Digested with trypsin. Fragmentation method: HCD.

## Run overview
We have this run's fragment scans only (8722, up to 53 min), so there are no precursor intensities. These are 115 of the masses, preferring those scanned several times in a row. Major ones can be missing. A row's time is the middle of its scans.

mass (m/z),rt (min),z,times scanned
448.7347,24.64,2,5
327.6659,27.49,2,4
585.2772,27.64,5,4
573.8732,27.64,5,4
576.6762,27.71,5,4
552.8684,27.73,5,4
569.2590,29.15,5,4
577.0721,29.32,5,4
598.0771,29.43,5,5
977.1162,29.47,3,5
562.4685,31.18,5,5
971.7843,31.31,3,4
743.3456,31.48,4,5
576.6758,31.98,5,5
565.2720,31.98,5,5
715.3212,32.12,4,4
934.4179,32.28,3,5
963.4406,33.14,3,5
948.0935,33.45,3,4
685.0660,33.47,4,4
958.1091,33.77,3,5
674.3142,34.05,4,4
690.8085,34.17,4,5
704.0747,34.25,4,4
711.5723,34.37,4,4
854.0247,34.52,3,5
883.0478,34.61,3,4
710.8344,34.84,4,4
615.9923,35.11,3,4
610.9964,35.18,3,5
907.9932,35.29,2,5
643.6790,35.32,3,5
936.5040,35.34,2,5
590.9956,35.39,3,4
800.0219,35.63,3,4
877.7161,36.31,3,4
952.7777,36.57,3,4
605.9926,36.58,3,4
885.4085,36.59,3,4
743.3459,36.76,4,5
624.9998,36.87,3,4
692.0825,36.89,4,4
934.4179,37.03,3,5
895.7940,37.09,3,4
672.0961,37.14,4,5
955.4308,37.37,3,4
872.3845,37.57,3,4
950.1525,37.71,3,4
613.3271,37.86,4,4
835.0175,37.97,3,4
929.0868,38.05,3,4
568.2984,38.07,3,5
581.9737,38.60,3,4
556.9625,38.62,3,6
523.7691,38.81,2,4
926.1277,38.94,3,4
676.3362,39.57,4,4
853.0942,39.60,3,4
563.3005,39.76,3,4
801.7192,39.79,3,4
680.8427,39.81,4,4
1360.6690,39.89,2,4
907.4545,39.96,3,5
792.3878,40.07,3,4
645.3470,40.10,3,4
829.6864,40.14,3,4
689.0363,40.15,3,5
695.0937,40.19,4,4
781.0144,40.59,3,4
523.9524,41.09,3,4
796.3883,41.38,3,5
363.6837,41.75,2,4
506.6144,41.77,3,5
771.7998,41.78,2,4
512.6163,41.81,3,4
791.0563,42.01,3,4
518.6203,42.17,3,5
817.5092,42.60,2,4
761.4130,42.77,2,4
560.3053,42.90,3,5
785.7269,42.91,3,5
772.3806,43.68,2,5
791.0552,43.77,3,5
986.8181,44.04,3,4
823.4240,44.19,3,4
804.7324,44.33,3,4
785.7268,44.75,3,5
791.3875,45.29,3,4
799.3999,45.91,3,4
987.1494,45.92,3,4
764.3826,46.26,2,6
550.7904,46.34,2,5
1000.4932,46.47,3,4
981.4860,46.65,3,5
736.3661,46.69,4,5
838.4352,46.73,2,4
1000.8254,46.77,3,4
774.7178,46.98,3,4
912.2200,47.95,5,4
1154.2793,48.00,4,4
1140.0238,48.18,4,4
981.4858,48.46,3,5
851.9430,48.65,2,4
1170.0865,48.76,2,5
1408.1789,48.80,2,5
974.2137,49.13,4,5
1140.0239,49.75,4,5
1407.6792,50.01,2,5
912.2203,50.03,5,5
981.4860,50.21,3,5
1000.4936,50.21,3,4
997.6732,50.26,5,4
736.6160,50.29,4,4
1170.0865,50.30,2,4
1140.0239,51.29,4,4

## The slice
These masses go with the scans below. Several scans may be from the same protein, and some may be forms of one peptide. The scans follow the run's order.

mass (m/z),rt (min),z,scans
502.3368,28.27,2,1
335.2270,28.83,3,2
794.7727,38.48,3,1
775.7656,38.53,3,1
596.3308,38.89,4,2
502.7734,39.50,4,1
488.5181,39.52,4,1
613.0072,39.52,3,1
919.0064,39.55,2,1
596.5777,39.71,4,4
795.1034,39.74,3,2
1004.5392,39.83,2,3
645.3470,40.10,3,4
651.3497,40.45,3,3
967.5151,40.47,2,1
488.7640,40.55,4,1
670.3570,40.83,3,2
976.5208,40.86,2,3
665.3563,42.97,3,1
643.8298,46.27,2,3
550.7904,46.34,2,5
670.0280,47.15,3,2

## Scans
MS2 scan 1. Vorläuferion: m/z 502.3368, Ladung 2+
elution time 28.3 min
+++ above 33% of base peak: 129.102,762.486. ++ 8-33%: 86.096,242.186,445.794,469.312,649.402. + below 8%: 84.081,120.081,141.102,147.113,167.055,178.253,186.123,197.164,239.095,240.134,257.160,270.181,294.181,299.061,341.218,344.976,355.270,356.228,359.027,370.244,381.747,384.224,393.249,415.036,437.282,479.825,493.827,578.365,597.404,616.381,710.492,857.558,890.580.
Top hit: LKIAK(+57.02)VFK
Estimated confidence: 90%
Close rivals: none found
Protein: Chymotrypsinogen A (P00766, Bos taurus)
Assigned peaks:
84.081,immonium K-NH3
86.096,immonium L/I
120.081,immonium F
129.102,y1-H2O
147.113,y1
242.186,b2
257.160,internal AK(+57.02)
294.181,y2
355.270,b3
356.228,internal AK(+57.02)V
370.244,internal IAK(+57.02)
381.747,y6++
393.249,y3
437.282,y7-NH3++
445.794,y7++
469.312,internal IAK(+57.02)V
493.827,precursor-NH3++
578.365,y4
649.402,y5
710.492,b6
762.486,y6
857.558,b7
890.580,y7

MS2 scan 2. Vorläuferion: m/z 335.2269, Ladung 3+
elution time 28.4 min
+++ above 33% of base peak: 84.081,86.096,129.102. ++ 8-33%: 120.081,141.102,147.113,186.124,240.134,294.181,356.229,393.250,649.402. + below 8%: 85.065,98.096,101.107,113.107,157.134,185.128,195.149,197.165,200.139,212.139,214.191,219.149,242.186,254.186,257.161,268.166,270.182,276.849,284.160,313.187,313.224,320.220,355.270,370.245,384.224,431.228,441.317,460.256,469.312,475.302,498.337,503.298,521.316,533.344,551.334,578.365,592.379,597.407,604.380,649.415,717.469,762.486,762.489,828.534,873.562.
Same neutral mass as scan 1, at another charge and at about the same time. The peaks in common include that scan's b2, b3, y1, y2, y3, y4, y5 and y6.
Top hit: LKIAK(+57.02)VFK
Estimated confidence: 90%
Close rivals: none found
Protein: Chymotrypsinogen A (P00766, Bos taurus)
Assigned peaks:
84.081,immonium K-NH3
86.096,immonium L/I
101.107,immonium K
120.081,immonium F
129.102,y1-H2O
147.113,y1
214.191,a2
242.186,b2
294.181,y2
313.224,internal KIA
355.270,b3
356.229,internal AK(+57.02)V
370.245,internal IAK(+57.02)
393.250,y3
469.312,internal IAK(+57.02)V
498.337,internal KIAK(+57.02)
503.298,internal AK(+57.02)VF
578.365,y4
649.402,y5
762.486,y6
873.562,y7-NH3

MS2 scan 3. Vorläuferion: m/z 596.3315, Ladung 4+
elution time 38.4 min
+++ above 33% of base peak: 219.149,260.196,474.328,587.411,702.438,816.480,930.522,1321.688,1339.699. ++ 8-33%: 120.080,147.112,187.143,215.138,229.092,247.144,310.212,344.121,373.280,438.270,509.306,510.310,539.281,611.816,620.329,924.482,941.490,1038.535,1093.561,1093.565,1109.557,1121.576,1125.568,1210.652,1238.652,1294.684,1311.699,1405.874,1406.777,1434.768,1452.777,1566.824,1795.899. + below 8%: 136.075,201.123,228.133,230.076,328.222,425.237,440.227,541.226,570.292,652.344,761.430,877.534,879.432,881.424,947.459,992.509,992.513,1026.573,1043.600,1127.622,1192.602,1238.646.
Top hit: VFKNSK(+57.02)YNSLTINNDITLLK
Estimated confidence: 35%
Close rivals: VFK(+57.02)NSKYNSLTINNDITLLK (35%); (+57.02)-VFKNSKYNSLTINNDITLLK (5%); anything else (25%)
These differ only in where the modification sits.
Protein: Chymotrypsinogen A (P00766, Bos taurus), if the peptide is right
Assigned peaks (first sequence):
120.080,immonium F
136.075,immonium Y
147.112,y1
187.143,y3++
201.123,internal SL
215.138,internal LT
219.149,a2
228.133,internal IN
229.092,internal NN
230.076,internal ND
247.144,b2
260.196,y2
310.212,internal LTI-H2O
328.222,internal LTI
344.121,internal NND
373.280,y3
474.328,y4
587.411,y5
702.438,y6
761.430,b6
816.480,y7
930.522,y8
1026.573,y9-NH3
1038.535,b8
1043.600,y9
1125.568,b9
1127.622,y10-NH3
1210.652,a10
1238.652,b10
1311.699,a11
1321.688,b11-H2O
1339.699,b11
1434.768,b12-H2O
1452.777,b12
1566.824,b13
1795.899,b15

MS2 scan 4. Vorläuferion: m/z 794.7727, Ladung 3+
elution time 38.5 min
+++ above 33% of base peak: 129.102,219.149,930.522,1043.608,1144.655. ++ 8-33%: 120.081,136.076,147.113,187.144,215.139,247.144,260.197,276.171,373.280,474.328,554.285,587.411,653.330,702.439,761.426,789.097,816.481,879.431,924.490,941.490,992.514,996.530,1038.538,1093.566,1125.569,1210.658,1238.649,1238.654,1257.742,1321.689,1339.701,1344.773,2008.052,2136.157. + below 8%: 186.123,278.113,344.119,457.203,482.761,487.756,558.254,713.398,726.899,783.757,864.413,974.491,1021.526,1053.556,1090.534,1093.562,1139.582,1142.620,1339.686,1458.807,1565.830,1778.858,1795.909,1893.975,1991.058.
Top hit: VFKNSK(+57.02)YNSLTINNDITLLK
Estimated confidence: 45%
Close rivals: VFK(+57.02)NSKYNSLTINNDITLLK (25%); anything else (30%)
These differ only in where the modification sits.
Protein: Chymotrypsinogen A (P00766, Bos taurus), if the peptide is right
Assigned peaks (first sequence):
120.081,immonium F
129.102,y1-H2O
136.076,immonium Y
147.113,y1
187.144,y3++
215.139,internal LT
219.149,a2
247.144,b2
260.197,y2
276.171,internal FK
278.113,internal YN
344.119,internal NND
373.280,y3
457.203,internal INND
474.328,y4
554.285,b9-H2O++
587.411,y5
702.439,y6
726.899,b12++
761.426,b6
789.097,precursor-NH3+++
816.481,y7
924.490,b7
930.522,y8
1038.538,b8
1043.608,y9
1053.556,b18-NH3++
1125.569,b9
1144.655,y10
1210.658,a10
1238.654,b10
1257.742,y11
1321.689,b11-H2O
1339.701,b11
1344.773,y12
1458.807,y13
1778.858,b15-NH3
1795.909,b15
1991.058,y17-NH3
2008.052,y17
2136.157,y18

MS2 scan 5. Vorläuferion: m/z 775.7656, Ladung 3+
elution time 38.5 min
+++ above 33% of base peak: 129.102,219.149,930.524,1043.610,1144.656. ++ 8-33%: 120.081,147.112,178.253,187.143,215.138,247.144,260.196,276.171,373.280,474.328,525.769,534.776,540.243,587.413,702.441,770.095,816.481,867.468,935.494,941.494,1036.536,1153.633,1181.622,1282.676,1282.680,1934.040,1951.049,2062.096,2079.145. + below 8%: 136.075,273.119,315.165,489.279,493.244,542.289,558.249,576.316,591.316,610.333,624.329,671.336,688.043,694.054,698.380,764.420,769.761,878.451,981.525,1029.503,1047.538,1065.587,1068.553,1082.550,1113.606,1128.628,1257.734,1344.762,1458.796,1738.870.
Top hit: VFKNSKYNSLTINNDITLLK
Estimated confidence: 99%
Close rivals: none found
Protein: Chymotrypsinogen A (P00766, Bos taurus)
Assigned peaks:
120.081,immonium F
129.102,y1-H2O
136.075,immonium Y
147.112,y1
187.143,y3++
215.138,internal LT
219.149,a2
247.144,b2
260.196,y2
276.171,internal FK
315.165,internal NSL
373.280,y3
474.328,y4
489.279,b4
525.769,b9-H2O++
534.776,b9++
576.316,b5
587.413,y5
591.316,b10++
698.380,b12++
702.441,y6
769.761,precursor-H2O+++
770.095,precursor-NH3+++
816.481,y7
867.468,b7
930.524,y8
981.525,b8
1043.610,y9
1068.553,b9
1113.606,y19++
1144.656,y10
1153.633,a10
1181.622,b10
1257.734,y11
1282.680,b11
1344.762,y12
1458.796,y13
1738.870,b15
1934.040,y17-NH3
1951.049,y17
2062.096,y18-NH3
2079.145,y18

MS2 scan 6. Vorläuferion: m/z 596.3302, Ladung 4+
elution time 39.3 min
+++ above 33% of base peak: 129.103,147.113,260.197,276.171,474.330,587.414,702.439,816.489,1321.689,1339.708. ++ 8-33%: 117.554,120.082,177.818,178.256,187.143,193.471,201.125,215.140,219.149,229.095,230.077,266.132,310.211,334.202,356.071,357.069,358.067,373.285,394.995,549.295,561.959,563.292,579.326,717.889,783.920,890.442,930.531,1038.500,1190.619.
Relative to scan 5, this peptide measures about 57.02 Da heavier. Recurring here: that scan's y2, y3, y3++, y4, y5, y6, y7 and y8. Shifted by that mass, divided by the ion's charge: that scan's b9++ to 563.292, b11 to 1339.708.
Top hit: (+57.02)-VFKNSKYNSLTINNDITLLK
Estimated confidence: 55%
Close rivals: VFKNSK(+57.02)YNSLTINNDITLLK (10%); VFK(+57.02)NSKYNSLTINNDITLLK (10%); anything else (25%)
These differ only in where the modification sits.
Protein: Chymotrypsinogen A (P00766, Bos taurus), if the peptide is right
Assigned peaks (first sequence):
120.082,immonium F
129.103,a1
147.113,y1
187.143,y3++
201.125,internal SL
215.140,internal LT
229.095,internal NN
230.077,internal ND
260.197,y2
276.171,a2
373.285,y3
474.330,y4
563.292,b9++
587.414,y5
702.439,y6
717.889,b12-H2O++
783.920,b13++
816.489,y7
930.531,y8
1321.689,b11-H2O
1339.708,b11

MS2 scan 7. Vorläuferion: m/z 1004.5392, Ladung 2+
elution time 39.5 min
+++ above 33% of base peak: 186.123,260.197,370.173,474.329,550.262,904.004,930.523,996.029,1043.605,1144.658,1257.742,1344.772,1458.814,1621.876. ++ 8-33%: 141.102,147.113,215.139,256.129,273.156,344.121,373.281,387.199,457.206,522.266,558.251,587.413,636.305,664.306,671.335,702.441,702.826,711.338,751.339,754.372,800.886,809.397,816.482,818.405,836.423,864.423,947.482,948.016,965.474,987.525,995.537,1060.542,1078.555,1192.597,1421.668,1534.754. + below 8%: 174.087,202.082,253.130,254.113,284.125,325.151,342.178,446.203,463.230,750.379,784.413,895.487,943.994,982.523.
Relative to scan 5, the neutral mass is about 317.21 Da lighter. The peaks in common include scan 5's y6, y7, y8, y9, y10, y11, y12 and y13. Shifted by that mass: scan 5's b7 to 550.262 (b4 here), b8 to 664.306 (b5 here), b9 to 751.339 (b6 here), b10 to 864.423 (b7 here), b11 to 965.474 (b8 here).
Top hit: NSK(+57.02)YNSLTINNDITLLK
Estimated confidence: 90%
Close rivals: none found
Protein: Chymotrypsinogen A (P00766, Bos taurus)
Assigned peaks:
147.113,y1
174.087,a2
202.082,b2
215.139,internal LT
260.197,y2
273.156,internal SK(+57.02)
342.178,internal INN
344.121,internal NND
370.173,b3-NH3
373.281,y3
387.199,b3
457.206,internal INND
463.230,internal K(+57.02)YN
474.329,y4
522.266,a4
550.262,b4
587.413,y5
664.306,b5
702.441,y6
702.826,b12-NH3++
711.338,b12++
751.339,b6
809.397,b14-H2O++
816.482,y7
818.405,b14++
836.423,a7
864.423,b7
895.487,y15-NH3++
904.004,y15++
930.523,y8
965.474,b8
995.537,precursor-H2O++
996.029,precursor-NH3++
1043.605,y9
1060.542,b9-H2O
1078.555,b9
1144.658,y10
1192.597,b10
1257.742,y11
1344.772,y12
1421.668,b12
1458.814,y13
1534.754,b13
1621.876,y14

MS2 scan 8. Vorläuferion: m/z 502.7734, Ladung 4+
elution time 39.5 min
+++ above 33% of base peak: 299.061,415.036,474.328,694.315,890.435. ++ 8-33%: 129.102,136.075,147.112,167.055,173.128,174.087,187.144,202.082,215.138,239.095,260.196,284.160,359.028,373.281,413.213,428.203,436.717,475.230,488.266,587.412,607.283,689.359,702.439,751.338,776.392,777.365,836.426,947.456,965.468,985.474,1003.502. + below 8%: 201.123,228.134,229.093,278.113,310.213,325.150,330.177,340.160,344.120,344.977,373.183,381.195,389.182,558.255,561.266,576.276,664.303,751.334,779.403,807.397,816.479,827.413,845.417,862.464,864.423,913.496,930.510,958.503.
The same neutral mass and time as scan 7, whose b8, y2, y3, y4, y5, y6, y7 and y8 are here too. So it is probably the same peptide, though this scan can't settle it alone.
Top hit: no reliable match

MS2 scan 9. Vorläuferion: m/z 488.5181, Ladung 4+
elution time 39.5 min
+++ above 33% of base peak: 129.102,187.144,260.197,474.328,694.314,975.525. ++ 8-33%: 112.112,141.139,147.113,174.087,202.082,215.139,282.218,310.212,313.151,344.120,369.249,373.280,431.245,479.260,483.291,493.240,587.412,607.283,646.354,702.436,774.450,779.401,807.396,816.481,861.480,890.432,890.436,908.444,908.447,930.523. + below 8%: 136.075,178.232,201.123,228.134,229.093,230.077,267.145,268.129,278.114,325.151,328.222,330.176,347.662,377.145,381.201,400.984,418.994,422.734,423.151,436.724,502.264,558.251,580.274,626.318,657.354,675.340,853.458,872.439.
Relative to scan 7, the neutral mass is about 57.02 Da lighter. Shared peaks include scan 7's y1, y2, y3, y4, y5, y6, y7 and y8. Shifted by that mass: that scan's b3 to 330.176, b4 to 493.240, b5 to 607.283, b6 to 694.314, b7 to 807.396.
Top hit: NSKYNSLTINNDITLLK
Estimated confidence: 99%
Close rivals: none found
Protein: Chymotrypsinogen A (P00766, Bos taurus)
Assigned peaks:
129.102,y1-H2O
136.075,immonium Y
147.113,y1
174.087,a2
187.144,y3++
201.123,internal SL
202.082,b2
215.139,internal LT
228.134,internal IN
229.093,internal NN
230.077,internal ND
260.197,y2
278.114,internal YN
310.212,internal LTI-H2O
313.151,b3-NH3
328.222,internal LTI
330.176,b3
344.120,internal NND
347.662,b6++
373.280,y3
474.328,y4
493.240,b4
502.264,b9-H2O++
587.412,y5
607.283,b5
694.314,b6
702.436,y6
779.401,a7
807.396,b7
816.481,y7
890.436,b8-H2O
908.447,b8
930.523,y8

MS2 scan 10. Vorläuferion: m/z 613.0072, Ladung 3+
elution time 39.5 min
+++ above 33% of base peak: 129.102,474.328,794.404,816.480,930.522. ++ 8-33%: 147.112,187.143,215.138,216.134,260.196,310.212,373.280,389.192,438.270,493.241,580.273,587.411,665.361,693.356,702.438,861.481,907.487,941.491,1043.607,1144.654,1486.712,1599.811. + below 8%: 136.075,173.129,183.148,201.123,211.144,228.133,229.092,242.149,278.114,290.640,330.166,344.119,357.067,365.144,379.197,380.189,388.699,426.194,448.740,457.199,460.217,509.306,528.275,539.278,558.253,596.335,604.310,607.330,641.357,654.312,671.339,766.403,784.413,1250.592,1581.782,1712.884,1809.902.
Compared with scan 9, the neutral mass is about 114.04 Da lighter. The peaks in common include that scan's y2, y3, y3++, y4, y5, y6, y7 and y8. Shifted by that mass, divided by the ion's charge: that scan's b3 to 216.134 (b2 here), b4 to 379.197 (b3 here), b5 to 493.241 (b4 here), b6 to 580.273 (b5 here), b6++ to 290.640 (b5++ here).
Top hit: SKYNSLTINNDITLLK
Estimated confidence: 99%
Close rivals: none found
Protein: Chymotrypsinogen A (P00766, Bos taurus)
Assigned peaks:
129.102,y1-H2O
136.075,immonium Y
147.112,y1
173.129,internal SL-CO
187.143,y3++
201.123,internal SL
215.138,internal LT
216.134,b2
228.133,internal IN
229.092,internal NN
260.196,y2
278.114,internal YN
290.640,b5++
330.166,internal DIT
344.119,internal NND
365.144,internal YNS
373.280,y3
379.197,b3
388.699,b7-H2O++
389.192,b7-NH3++
474.328,y4
493.241,b4
580.273,b5
587.411,y5
607.330,precursor-NH3+++
665.361,a6
693.356,b6
702.438,y6
766.403,a7
794.404,b7
816.480,y7
907.487,b8
930.522,y8
1043.607,y9
1144.654,y10
1250.592,b11

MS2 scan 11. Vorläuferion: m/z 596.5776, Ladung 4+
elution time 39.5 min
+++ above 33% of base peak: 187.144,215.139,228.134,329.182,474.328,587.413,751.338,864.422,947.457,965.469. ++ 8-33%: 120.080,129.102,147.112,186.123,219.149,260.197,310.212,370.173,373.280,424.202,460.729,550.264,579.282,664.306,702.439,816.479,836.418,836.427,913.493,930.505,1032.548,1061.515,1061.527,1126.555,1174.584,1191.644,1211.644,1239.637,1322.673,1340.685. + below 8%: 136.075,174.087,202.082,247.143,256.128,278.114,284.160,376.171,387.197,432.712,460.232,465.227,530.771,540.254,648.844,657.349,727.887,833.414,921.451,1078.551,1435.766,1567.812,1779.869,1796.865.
Top hit: VFKNSK(+58.01)YNSLTINNDITLLK
Estimated confidence: 35%
Close rivals: VFK(+58.01)NSKYNSLTINNDITLLK (35%); anything else (30%)
These differ only in where the modification sits.
Protein: Chymotrypsinogen A (P00766, Bos taurus), if the peptide is right
Assigned peaks (first sequence):
120.080,immonium F
129.102,y1-H2O
136.075,immonium Y
147.112,y1
187.144,y3++
219.149,a2
247.143,b2
260.197,y2
329.182,internal TIN
373.280,y3
474.328,y4
587.413,y5
702.439,y6
816.479,y7
913.493,y8-NH3
1126.555,b9
1211.644,a10
1239.637,b10
1322.673,b11-H2O
1340.685,b11
1435.766,b12-H2O
1567.812,b13
1779.869,b15-NH3
1796.865,b15

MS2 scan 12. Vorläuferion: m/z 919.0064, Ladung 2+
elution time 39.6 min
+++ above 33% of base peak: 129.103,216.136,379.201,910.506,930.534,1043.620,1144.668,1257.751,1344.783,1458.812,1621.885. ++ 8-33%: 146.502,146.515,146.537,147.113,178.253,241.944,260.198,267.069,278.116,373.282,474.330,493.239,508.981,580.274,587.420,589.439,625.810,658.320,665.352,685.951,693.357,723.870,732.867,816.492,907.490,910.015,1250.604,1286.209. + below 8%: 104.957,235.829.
Same neutral mass as scan 10, in a different charge state and at about the same time. Recurring here: that scan's y2, y3, y4, y5, y7, y8, y9 and y10.
Top hit: SKYNSLTINNDITLLK
Estimated confidence: 99%
Close rivals: none found
Protein: Chymotrypsinogen A (P00766, Bos taurus)
Assigned peaks:
129.103,y1-H2O
147.113,y1
216.136,b2
260.198,y2
278.116,internal YN
373.282,y3
379.201,b3
474.330,y4
493.239,b4
580.274,b5
587.420,y5
625.810,b11++
693.357,b6
723.870,b13-H2O++
732.867,b13++
816.492,y7
907.490,b8
910.015,precursor-H2O++
910.506,precursor-NH3++
930.534,y8
1043.620,y9
1144.668,y10
1250.604,b11
1257.751,y11
1344.783,y12
1458.812,y13
1621.885,y14

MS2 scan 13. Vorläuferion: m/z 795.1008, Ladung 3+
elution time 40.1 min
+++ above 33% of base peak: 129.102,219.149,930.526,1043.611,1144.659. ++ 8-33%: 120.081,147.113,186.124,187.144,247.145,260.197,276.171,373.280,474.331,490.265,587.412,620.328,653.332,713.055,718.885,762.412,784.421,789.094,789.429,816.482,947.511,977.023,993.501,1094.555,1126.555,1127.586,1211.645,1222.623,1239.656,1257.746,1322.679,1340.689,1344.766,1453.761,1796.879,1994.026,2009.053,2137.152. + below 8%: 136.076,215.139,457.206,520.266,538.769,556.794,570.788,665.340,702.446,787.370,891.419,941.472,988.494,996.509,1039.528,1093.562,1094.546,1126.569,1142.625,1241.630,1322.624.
Compared with scan 5, this peptide measures about 58.01 Da heavier. Shared peaks include scan 5's y5, y6, y7, y8, y9, y10, y11 and y12. Shifted by that mass, divided by the ion's charge: that scan's b8 to 1039.528, b9 to 1126.555, b10++ to 620.328, b11 to 1340.689, b15 to 1796.879.
Top hit: VFKNSK(+58.01)YNSLTINNDITLLK
Estimated confidence: 50%
Close rivals: VFK(+58.01)NSKYNSLTINNDITLLK (20%); anything else (30%)
These differ only in where the modification sits.
Protein: Chymotrypsinogen A (P00766, Bos taurus), if the peptide is right
Assigned peaks (first sequence):
120.081,immonium F
129.102,y1-H2O
136.076,immonium Y
147.113,y1
187.144,y3++
215.139,internal LT
219.149,a2
247.145,b2
260.197,y2
276.171,internal FK
373.280,y3
457.206,internal INND
474.331,y4
520.266,b8++
587.412,y5
620.328,b10++
702.446,y6
713.055,y18+++
718.885,b12-NH3++
762.412,b6
784.421,b13++
789.094,precursor-H2O+++
789.429,precursor-NH3+++
816.482,y7
930.526,y8
996.509,y17-NH3++
1039.528,b8
1043.611,y9
1126.555,b9
1142.625,y19++
1144.659,y10
1211.645,a10
1222.623,b10-NH3
1239.656,b10
1257.746,y11
1322.679,b11-H2O
1340.689,b11
1344.766,y12
1453.761,b12
1796.879,b15
2009.053,y17
2137.152,y18

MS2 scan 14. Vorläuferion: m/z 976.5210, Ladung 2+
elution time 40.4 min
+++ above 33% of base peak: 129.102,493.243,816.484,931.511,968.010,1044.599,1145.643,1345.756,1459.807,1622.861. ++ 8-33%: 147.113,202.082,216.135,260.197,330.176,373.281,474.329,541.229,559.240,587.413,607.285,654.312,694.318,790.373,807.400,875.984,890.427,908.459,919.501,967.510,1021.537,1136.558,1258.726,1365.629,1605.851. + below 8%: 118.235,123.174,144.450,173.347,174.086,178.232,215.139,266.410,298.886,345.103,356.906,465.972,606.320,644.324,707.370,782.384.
Relative to scan 9, the neutral mass is about 0.98 Da heavier. Shared peaks include scan 9's b6, b7, y1, y2, y3, y4, y5 and y7. Shifted by that mass: scan 9's y8 to 931.511.
Top hit: NSKYNSLTIN(+0.98)NDITLLK
Estimated confidence: 99%
Close rivals: none found
Protein: Chymotrypsinogen A (P00766, Bos taurus)
Assigned peaks:
129.102,y1-H2O
147.113,y1
174.086,a2
202.082,b2
215.139,internal LT
216.135,internal SK
260.197,y2
330.176,b3
345.103,internal N(+0.98)ND
373.281,y3
474.329,y4
493.243,b4
587.413,y5
607.285,b5
694.318,b6
807.400,b7
816.484,y7
875.984,y15++
919.501,y16++
931.511,y8
967.510,precursor-H2O++
968.010,precursor-NH3++
1021.537,b9
1044.599,y9
1136.558,b10
1145.643,y10
1258.726,y11
1345.756,y12
1365.629,b12
1459.807,y13
1605.851,y14-NH3
1622.861,y14

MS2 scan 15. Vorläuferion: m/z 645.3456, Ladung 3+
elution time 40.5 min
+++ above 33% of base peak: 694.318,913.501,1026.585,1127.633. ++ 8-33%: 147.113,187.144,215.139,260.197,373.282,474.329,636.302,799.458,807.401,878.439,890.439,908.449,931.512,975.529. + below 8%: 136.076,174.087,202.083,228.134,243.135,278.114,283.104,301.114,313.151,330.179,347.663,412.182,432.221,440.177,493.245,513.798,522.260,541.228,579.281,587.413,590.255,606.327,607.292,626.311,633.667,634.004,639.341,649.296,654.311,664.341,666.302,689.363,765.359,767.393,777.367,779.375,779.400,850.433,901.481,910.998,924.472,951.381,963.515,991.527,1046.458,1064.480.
Against scan 9, this peptide measures about 17.03 Da lighter. Shared peaks include that scan's b7, b8, y1, y2, y3, y3++, y4 and y5. Shifted by that mass: that scan's y7 to 799.458, y8 to 913.501.
Top hit: NSKYNSLTINN(-17.03)DITLLK
Estimated confidence: 60%
Close rivals: NSKYNSLTIN(-17.03)NDITLLK (10%); anything else (30%)
These differ only in where the modification sits.
Protein: Chymotrypsinogen A (P00766, Bos taurus), if the peptide is right
Assigned peaks (first sequence):
136.076,immonium Y
147.113,y1
174.087,a2
187.144,y3++
202.083,b2
215.139,internal LT
228.134,internal IN
260.197,y2
278.114,internal YN
313.151,b3-NH3
330.179,b3
347.663,b6++
373.282,y3
440.177,internal INN(-17.03)D
474.329,y4
493.245,b4
513.798,y9++
587.413,y5
590.255,b5-NH3
639.341,precursor-H2O+++
694.318,b6
799.458,y7
807.401,b7
890.439,b8-H2O
908.449,b8
913.501,y8
1026.585,y9
1127.633,y10

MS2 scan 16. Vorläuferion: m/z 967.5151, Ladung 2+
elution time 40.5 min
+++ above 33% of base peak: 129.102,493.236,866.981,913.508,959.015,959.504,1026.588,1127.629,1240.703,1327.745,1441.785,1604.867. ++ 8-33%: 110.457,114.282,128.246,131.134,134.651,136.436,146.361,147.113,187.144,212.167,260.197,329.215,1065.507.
Top hit: NSKYNSLTIN(-17.03)NDITLLK
Estimated confidence: 35%
Close rivals: NSKYNSLTINN(-17.03)DITLLK (35%); anything else (30%)
These differ only in where the modification sits.
Protein: Chymotrypsinogen A (P00766, Bos taurus), if the peptide is right
Assigned peaks (first sequence):
129.102,y1-H2O
147.113,y1
260.197,y2
493.236,b4
866.981,y15++
913.508,y8
959.015,precursor-NH3++
1026.588,y9
1127.629,y10
1240.703,y11
1327.745,y12
1441.785,y13
1604.867,y14

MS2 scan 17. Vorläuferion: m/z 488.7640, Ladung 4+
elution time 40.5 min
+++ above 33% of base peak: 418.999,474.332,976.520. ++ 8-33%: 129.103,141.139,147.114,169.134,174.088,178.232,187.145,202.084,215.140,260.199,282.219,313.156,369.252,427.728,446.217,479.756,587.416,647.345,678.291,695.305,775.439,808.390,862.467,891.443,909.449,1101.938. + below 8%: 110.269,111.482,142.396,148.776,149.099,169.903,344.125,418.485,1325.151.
Same neutral mass as scan 14, in a different charge state and at about the same time. A modification may sit on another residue here, which would move the fragments between the two sites. The peaks in common include scan 14's b2, y1, y2, y4 and y5.
Top hit: NSKYN(+0.98)SLTINNDITLLK
Estimated confidence: 75%
Close rivals: N(+0.98)SKYNSLTINNDITLLK (20%)
These differ only in where the modification sits.
Protein: Chymotrypsinogen A (P00766, Bos taurus)
Assigned peaks (first sequence):
129.103,y1-H2O
147.114,y1
174.088,a2
187.145,y3++
202.084,b2
260.199,y2
313.156,b3-NH3
344.125,internal NND
446.217,b8-H2O++
474.332,y4
587.416,y5
695.305,b6
808.390,b7

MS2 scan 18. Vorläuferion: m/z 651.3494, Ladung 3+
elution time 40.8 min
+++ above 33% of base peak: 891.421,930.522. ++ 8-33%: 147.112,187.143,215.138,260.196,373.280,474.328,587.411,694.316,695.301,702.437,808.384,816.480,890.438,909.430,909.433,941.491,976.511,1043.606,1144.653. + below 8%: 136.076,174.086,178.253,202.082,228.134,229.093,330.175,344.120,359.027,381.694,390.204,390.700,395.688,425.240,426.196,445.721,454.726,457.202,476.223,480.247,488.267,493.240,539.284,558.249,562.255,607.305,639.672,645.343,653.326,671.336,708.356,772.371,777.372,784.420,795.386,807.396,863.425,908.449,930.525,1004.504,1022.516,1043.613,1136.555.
Same neutral mass as scan 14, in a different charge state and at about the same time. A modification may sit on another residue here, which would move the fragments between the two sites. The peaks in common include that scan's b4, b10, y1, y2, y3, y4, y5 and y7.
Top hit: NSKYN(+0.98)SLTINNDITLLK
Estimated confidence: 90%
Close rivals: none found
Protein: Chymotrypsinogen A (P00766, Bos taurus)
Assigned peaks:
136.076,immonium Y
147.112,y1
174.086,a2
187.143,y3++
202.082,b2
215.138,internal LT
228.134,internal IN
229.093,internal NN
260.196,y2
330.175,b3
344.120,internal NND
373.280,y3
395.688,b7-H2O++
457.202,internal INND
474.328,y4
493.240,b4
587.411,y5
645.343,precursor-H2O+++
695.301,b6
702.437,y6
808.384,b7
816.480,y7
891.421,b8-H2O
909.433,b8
930.525,y8
976.511,precursor++
1004.504,b9-H2O
1022.516,b9
1043.613,y9
1136.555,b10
1144.653,y10

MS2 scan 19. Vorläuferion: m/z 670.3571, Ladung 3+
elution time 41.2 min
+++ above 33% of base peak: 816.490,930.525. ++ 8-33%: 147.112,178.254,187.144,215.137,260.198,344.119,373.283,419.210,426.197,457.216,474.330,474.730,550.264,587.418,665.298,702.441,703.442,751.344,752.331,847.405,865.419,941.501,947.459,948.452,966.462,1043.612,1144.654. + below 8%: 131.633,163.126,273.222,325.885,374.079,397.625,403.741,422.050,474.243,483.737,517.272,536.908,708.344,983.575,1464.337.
Compared with scan 7, the neutral mass is about 0.99 Da heavier. The peaks in common include scan 7's y3, y4, y5, y6, y7, y8, y9 and y10. Shifted by that mass: that scan's b5 to 665.298, b6 to 752.331, b7 to 865.419, b8 to 966.462.
Top hit: NSK(+58.01)YNSLTINNDITLLK
Estimated confidence: 70%
Close rivals: anything else (30%)
Protein: Chymotrypsinogen A (P00766, Bos taurus), if the peptide is right
Assigned peaks:
147.112,y1
187.144,y3++
260.198,y2
344.119,internal NND
373.283,y3
474.330,y4
474.730,b8-H2O++
483.737,b8++
587.418,y5
665.298,b5
702.441,y6
752.331,b6
816.490,y7
847.405,b7-H2O
865.419,b7
930.525,y8
948.452,b8-H2O
966.462,b8
1043.612,y9
1144.654,y10

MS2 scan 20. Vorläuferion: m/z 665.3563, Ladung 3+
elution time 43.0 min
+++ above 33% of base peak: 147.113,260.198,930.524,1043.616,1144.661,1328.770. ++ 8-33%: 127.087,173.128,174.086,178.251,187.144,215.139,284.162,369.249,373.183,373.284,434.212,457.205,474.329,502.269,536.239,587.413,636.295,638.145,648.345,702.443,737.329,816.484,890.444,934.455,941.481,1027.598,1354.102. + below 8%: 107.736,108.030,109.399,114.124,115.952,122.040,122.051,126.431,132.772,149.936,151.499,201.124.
Compared with scan 7, the neutral mass is about 14.02 Da lighter. The peaks in common include scan 7's y3, y4, y5, y6, y7, y8, y9 and y10. Shifted by that mass: scan 7's b3 to 373.183, b6 to 737.329.
Top hit: NSK(+43.01)YNSLTINNDITLLK
Estimated confidence: 65%
Close rivals: (+43.01)-NSKYNSLTINNDITLLK (20%)
These differ only in where the modification sits.
Protein: Chymotrypsinogen A (P00766, Bos taurus)
Assigned peaks (first sequence):
147.113,y1
173.128,internal SL-CO
174.086,a2
187.144,y3++
201.124,internal SL
215.139,internal LT
260.198,y2
373.183,b3
373.284,y3
457.205,internal INND
474.329,y4
587.413,y5
702.443,y6
737.329,b6
816.484,y7
930.524,y8
1043.616,y9
1144.661,y10

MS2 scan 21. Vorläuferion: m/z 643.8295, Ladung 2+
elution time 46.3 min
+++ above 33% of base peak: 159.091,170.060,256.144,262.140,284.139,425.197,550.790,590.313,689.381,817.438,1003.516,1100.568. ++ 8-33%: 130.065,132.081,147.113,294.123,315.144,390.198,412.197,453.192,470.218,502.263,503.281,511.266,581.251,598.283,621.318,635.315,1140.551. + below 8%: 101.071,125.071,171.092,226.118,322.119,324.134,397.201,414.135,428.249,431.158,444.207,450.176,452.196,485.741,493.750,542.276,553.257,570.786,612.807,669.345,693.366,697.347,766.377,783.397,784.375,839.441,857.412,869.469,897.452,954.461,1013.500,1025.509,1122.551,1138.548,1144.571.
Top hit: WPWQVSLQDK
Estimated confidence: 99%
Close rivals: none found
Protein: Chymotrypsinogen A (P00766, Bos taurus)
Assigned peaks:
101.071,immonium Q
147.113,y1
159.091,immonium W
256.144,a2
262.140,y2
284.139,b2
315.144,internal WQ
390.198,y3
412.197,internal PWQ
428.249,internal QVSL
444.207,internal SLQD
470.218,b3
493.750,y8-NH3++
502.263,y8++
503.281,y4
511.266,internal PWQV
542.276,y9-NH3++
550.790,y9++
581.251,b4-NH3
590.313,y5
635.315,precursor-NH3++
669.345,a5
689.381,y6
697.347,b5
784.375,b6
817.438,y7
869.469,a7
897.452,b7
1003.516,y8
1025.509,b8
1100.568,y9
1140.551,b9

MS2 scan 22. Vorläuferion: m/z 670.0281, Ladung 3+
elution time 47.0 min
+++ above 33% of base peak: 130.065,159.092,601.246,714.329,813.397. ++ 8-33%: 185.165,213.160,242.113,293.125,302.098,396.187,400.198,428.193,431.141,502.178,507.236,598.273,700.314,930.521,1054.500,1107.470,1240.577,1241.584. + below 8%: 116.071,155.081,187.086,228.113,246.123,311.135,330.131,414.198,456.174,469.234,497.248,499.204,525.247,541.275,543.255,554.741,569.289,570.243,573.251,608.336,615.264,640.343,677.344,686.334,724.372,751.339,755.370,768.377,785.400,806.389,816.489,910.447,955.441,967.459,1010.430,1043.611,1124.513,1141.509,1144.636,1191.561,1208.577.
Top hit: (+57.02)-NSKYNSLTINNDITLLK
Estimated confidence: 35%
Close rivals: anything else (65%)
Protein: Chymotrypsinogen A (P00766, Bos taurus), if the peptide is right
Assigned peaks:
751.339,b6
816.489,y7
930.521,y8
1043.611,y9
1144.636,y10

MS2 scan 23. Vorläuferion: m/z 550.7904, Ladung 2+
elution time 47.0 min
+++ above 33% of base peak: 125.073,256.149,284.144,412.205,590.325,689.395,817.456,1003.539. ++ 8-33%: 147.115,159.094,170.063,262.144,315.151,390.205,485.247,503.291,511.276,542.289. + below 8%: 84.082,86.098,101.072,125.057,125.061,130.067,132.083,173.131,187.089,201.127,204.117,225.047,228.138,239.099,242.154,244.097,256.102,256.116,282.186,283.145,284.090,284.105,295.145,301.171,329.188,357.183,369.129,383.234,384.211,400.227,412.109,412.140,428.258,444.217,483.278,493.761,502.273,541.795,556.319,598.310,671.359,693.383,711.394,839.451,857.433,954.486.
Compared with scan 21, the neutral mass is about 186.08 Da lighter. Shared peaks include scan 21's y2, y3, y4, y5, y6, y7, y8 and y8++. Shifted by that mass: that scan's b3 to 284.144 (b2 here), b5 to 511.276 (b4 here), b6 to 598.310 (b5 here), b9 to 954.486 (b8 here).
Top hit: PWQVSLQDK
Estimated confidence: 99%
Close rivals: none found
Protein: Chymotrypsinogen A (P00766, Bos taurus)
Assigned peaks:
84.082,immonium K-NH3
86.098,immonium L/I
101.072,immonium Q
147.115,y1
159.094,immonium W
173.131,internal SL-CO
201.127,internal SL
228.138,internal QV
242.154,internal LQ
244.097,internal QD
256.149,a2
262.144,y2
284.144,b2
315.151,internal WQ
329.188,internal SLQ
357.183,internal LQD
384.211,a3
390.205,y3
400.227,y7-H2O++
412.205,b3
428.258,internal QVSL
444.217,internal SLQD
483.278,a4
493.761,y8-NH3++
502.273,y8++
503.291,y4
511.276,b4
541.795,precursor-H2O++
542.289,precursor-NH3++
590.325,y5
598.310,b5
689.395,y6
693.383,b6-H2O
711.394,b6
817.456,y7
839.451,b7
954.486,b8
1003.539,y8

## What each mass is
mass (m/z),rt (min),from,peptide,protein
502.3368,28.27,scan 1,LKIAK(+57.02)VFK,Chymotrypsinogen A (P00766)
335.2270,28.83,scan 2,LKIAK(+57.02)VFK,Chymotrypsinogen A (P00766)
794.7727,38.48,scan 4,VFKNSK(+57.02)YNSLTINNDITLLK (only a guess),"Chymotrypsinogen A (P00766), if the peptide is right"
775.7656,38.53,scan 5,VFKNSKYNSLTINNDITLLK,Chymotrypsinogen A (P00766)
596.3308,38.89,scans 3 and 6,(+57.02)-VFKNSKYNSLTINNDITLLK (uncertain),"Chymotrypsinogen A (P00766), if the peptide is right"
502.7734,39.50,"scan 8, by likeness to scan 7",NSK(+57.02)YNSLTINNDITLLK,Chymotrypsinogen A (P00766)
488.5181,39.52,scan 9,NSKYNSLTINNDITLLK,Chymotrypsinogen A (P00766)
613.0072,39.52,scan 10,SKYNSLTINNDITLLK,Chymotrypsinogen A (P00766)
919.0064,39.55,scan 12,SKYNSLTINNDITLLK,Chymotrypsinogen A (P00766)
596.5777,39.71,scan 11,VFKNSK(+58.01)YNSLTINNDITLLK (only a guess),"Chymotrypsinogen A (P00766), if the peptide is right"
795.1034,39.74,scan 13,VFKNSK(+58.01)YNSLTINNDITLLK (uncertain),"Chymotrypsinogen A (P00766), if the peptide is right"
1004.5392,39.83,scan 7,NSK(+57.02)YNSLTINNDITLLK,Chymotrypsinogen A (P00766)
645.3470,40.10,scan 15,NSKYNSLTINN(-17.03)DITLLK (uncertain),"Chymotrypsinogen A (P00766), if the peptide is right"
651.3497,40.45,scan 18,NSKYN(+0.98)SLTINNDITLLK,Chymotrypsinogen A (P00766)
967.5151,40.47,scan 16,NSKYNSLTIN(-17.03)NDITLLK (only a guess),"Chymotrypsinogen A (P00766), if the peptide is right"
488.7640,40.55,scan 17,NSKYN(+0.98)SLTINNDITLLK (site uncertain),Chymotrypsinogen A (P00766)
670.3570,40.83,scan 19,NSK(+58.01)YNSLTINNDITLLK (uncertain),"Chymotrypsinogen A (P00766), if the peptide is right"
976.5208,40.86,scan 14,NSKYNSLTIN(+0.98)NDITLLK,Chymotrypsinogen A (P00766)
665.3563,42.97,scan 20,NSK(+43.01)YNSLTINNDITLLK (site uncertain),Chymotrypsinogen A (P00766)
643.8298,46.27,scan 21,WPWQVSLQDK,Chymotrypsinogen A (P00766)
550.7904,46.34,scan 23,PWQVSLQDK,Chymotrypsinogen A (P00766)
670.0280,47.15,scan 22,(+57.02)-NSKYNSLTINNDITLLK (only a guess),"Chymotrypsinogen A (P00766), if the peptide is right"

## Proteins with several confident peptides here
- Scans 1, 2, 5, 7, 9, 10, 12, 14, 17, 18, 20, 21 and 23: 6 peptides of Chymotrypsinogen A (P00766, Bos taurus). These scans cover residues 27-36 and 83-107 of its 245 residues. Scans 3, 4, 6, 11, 13, 15, 16, 19 and 22 may belong here too.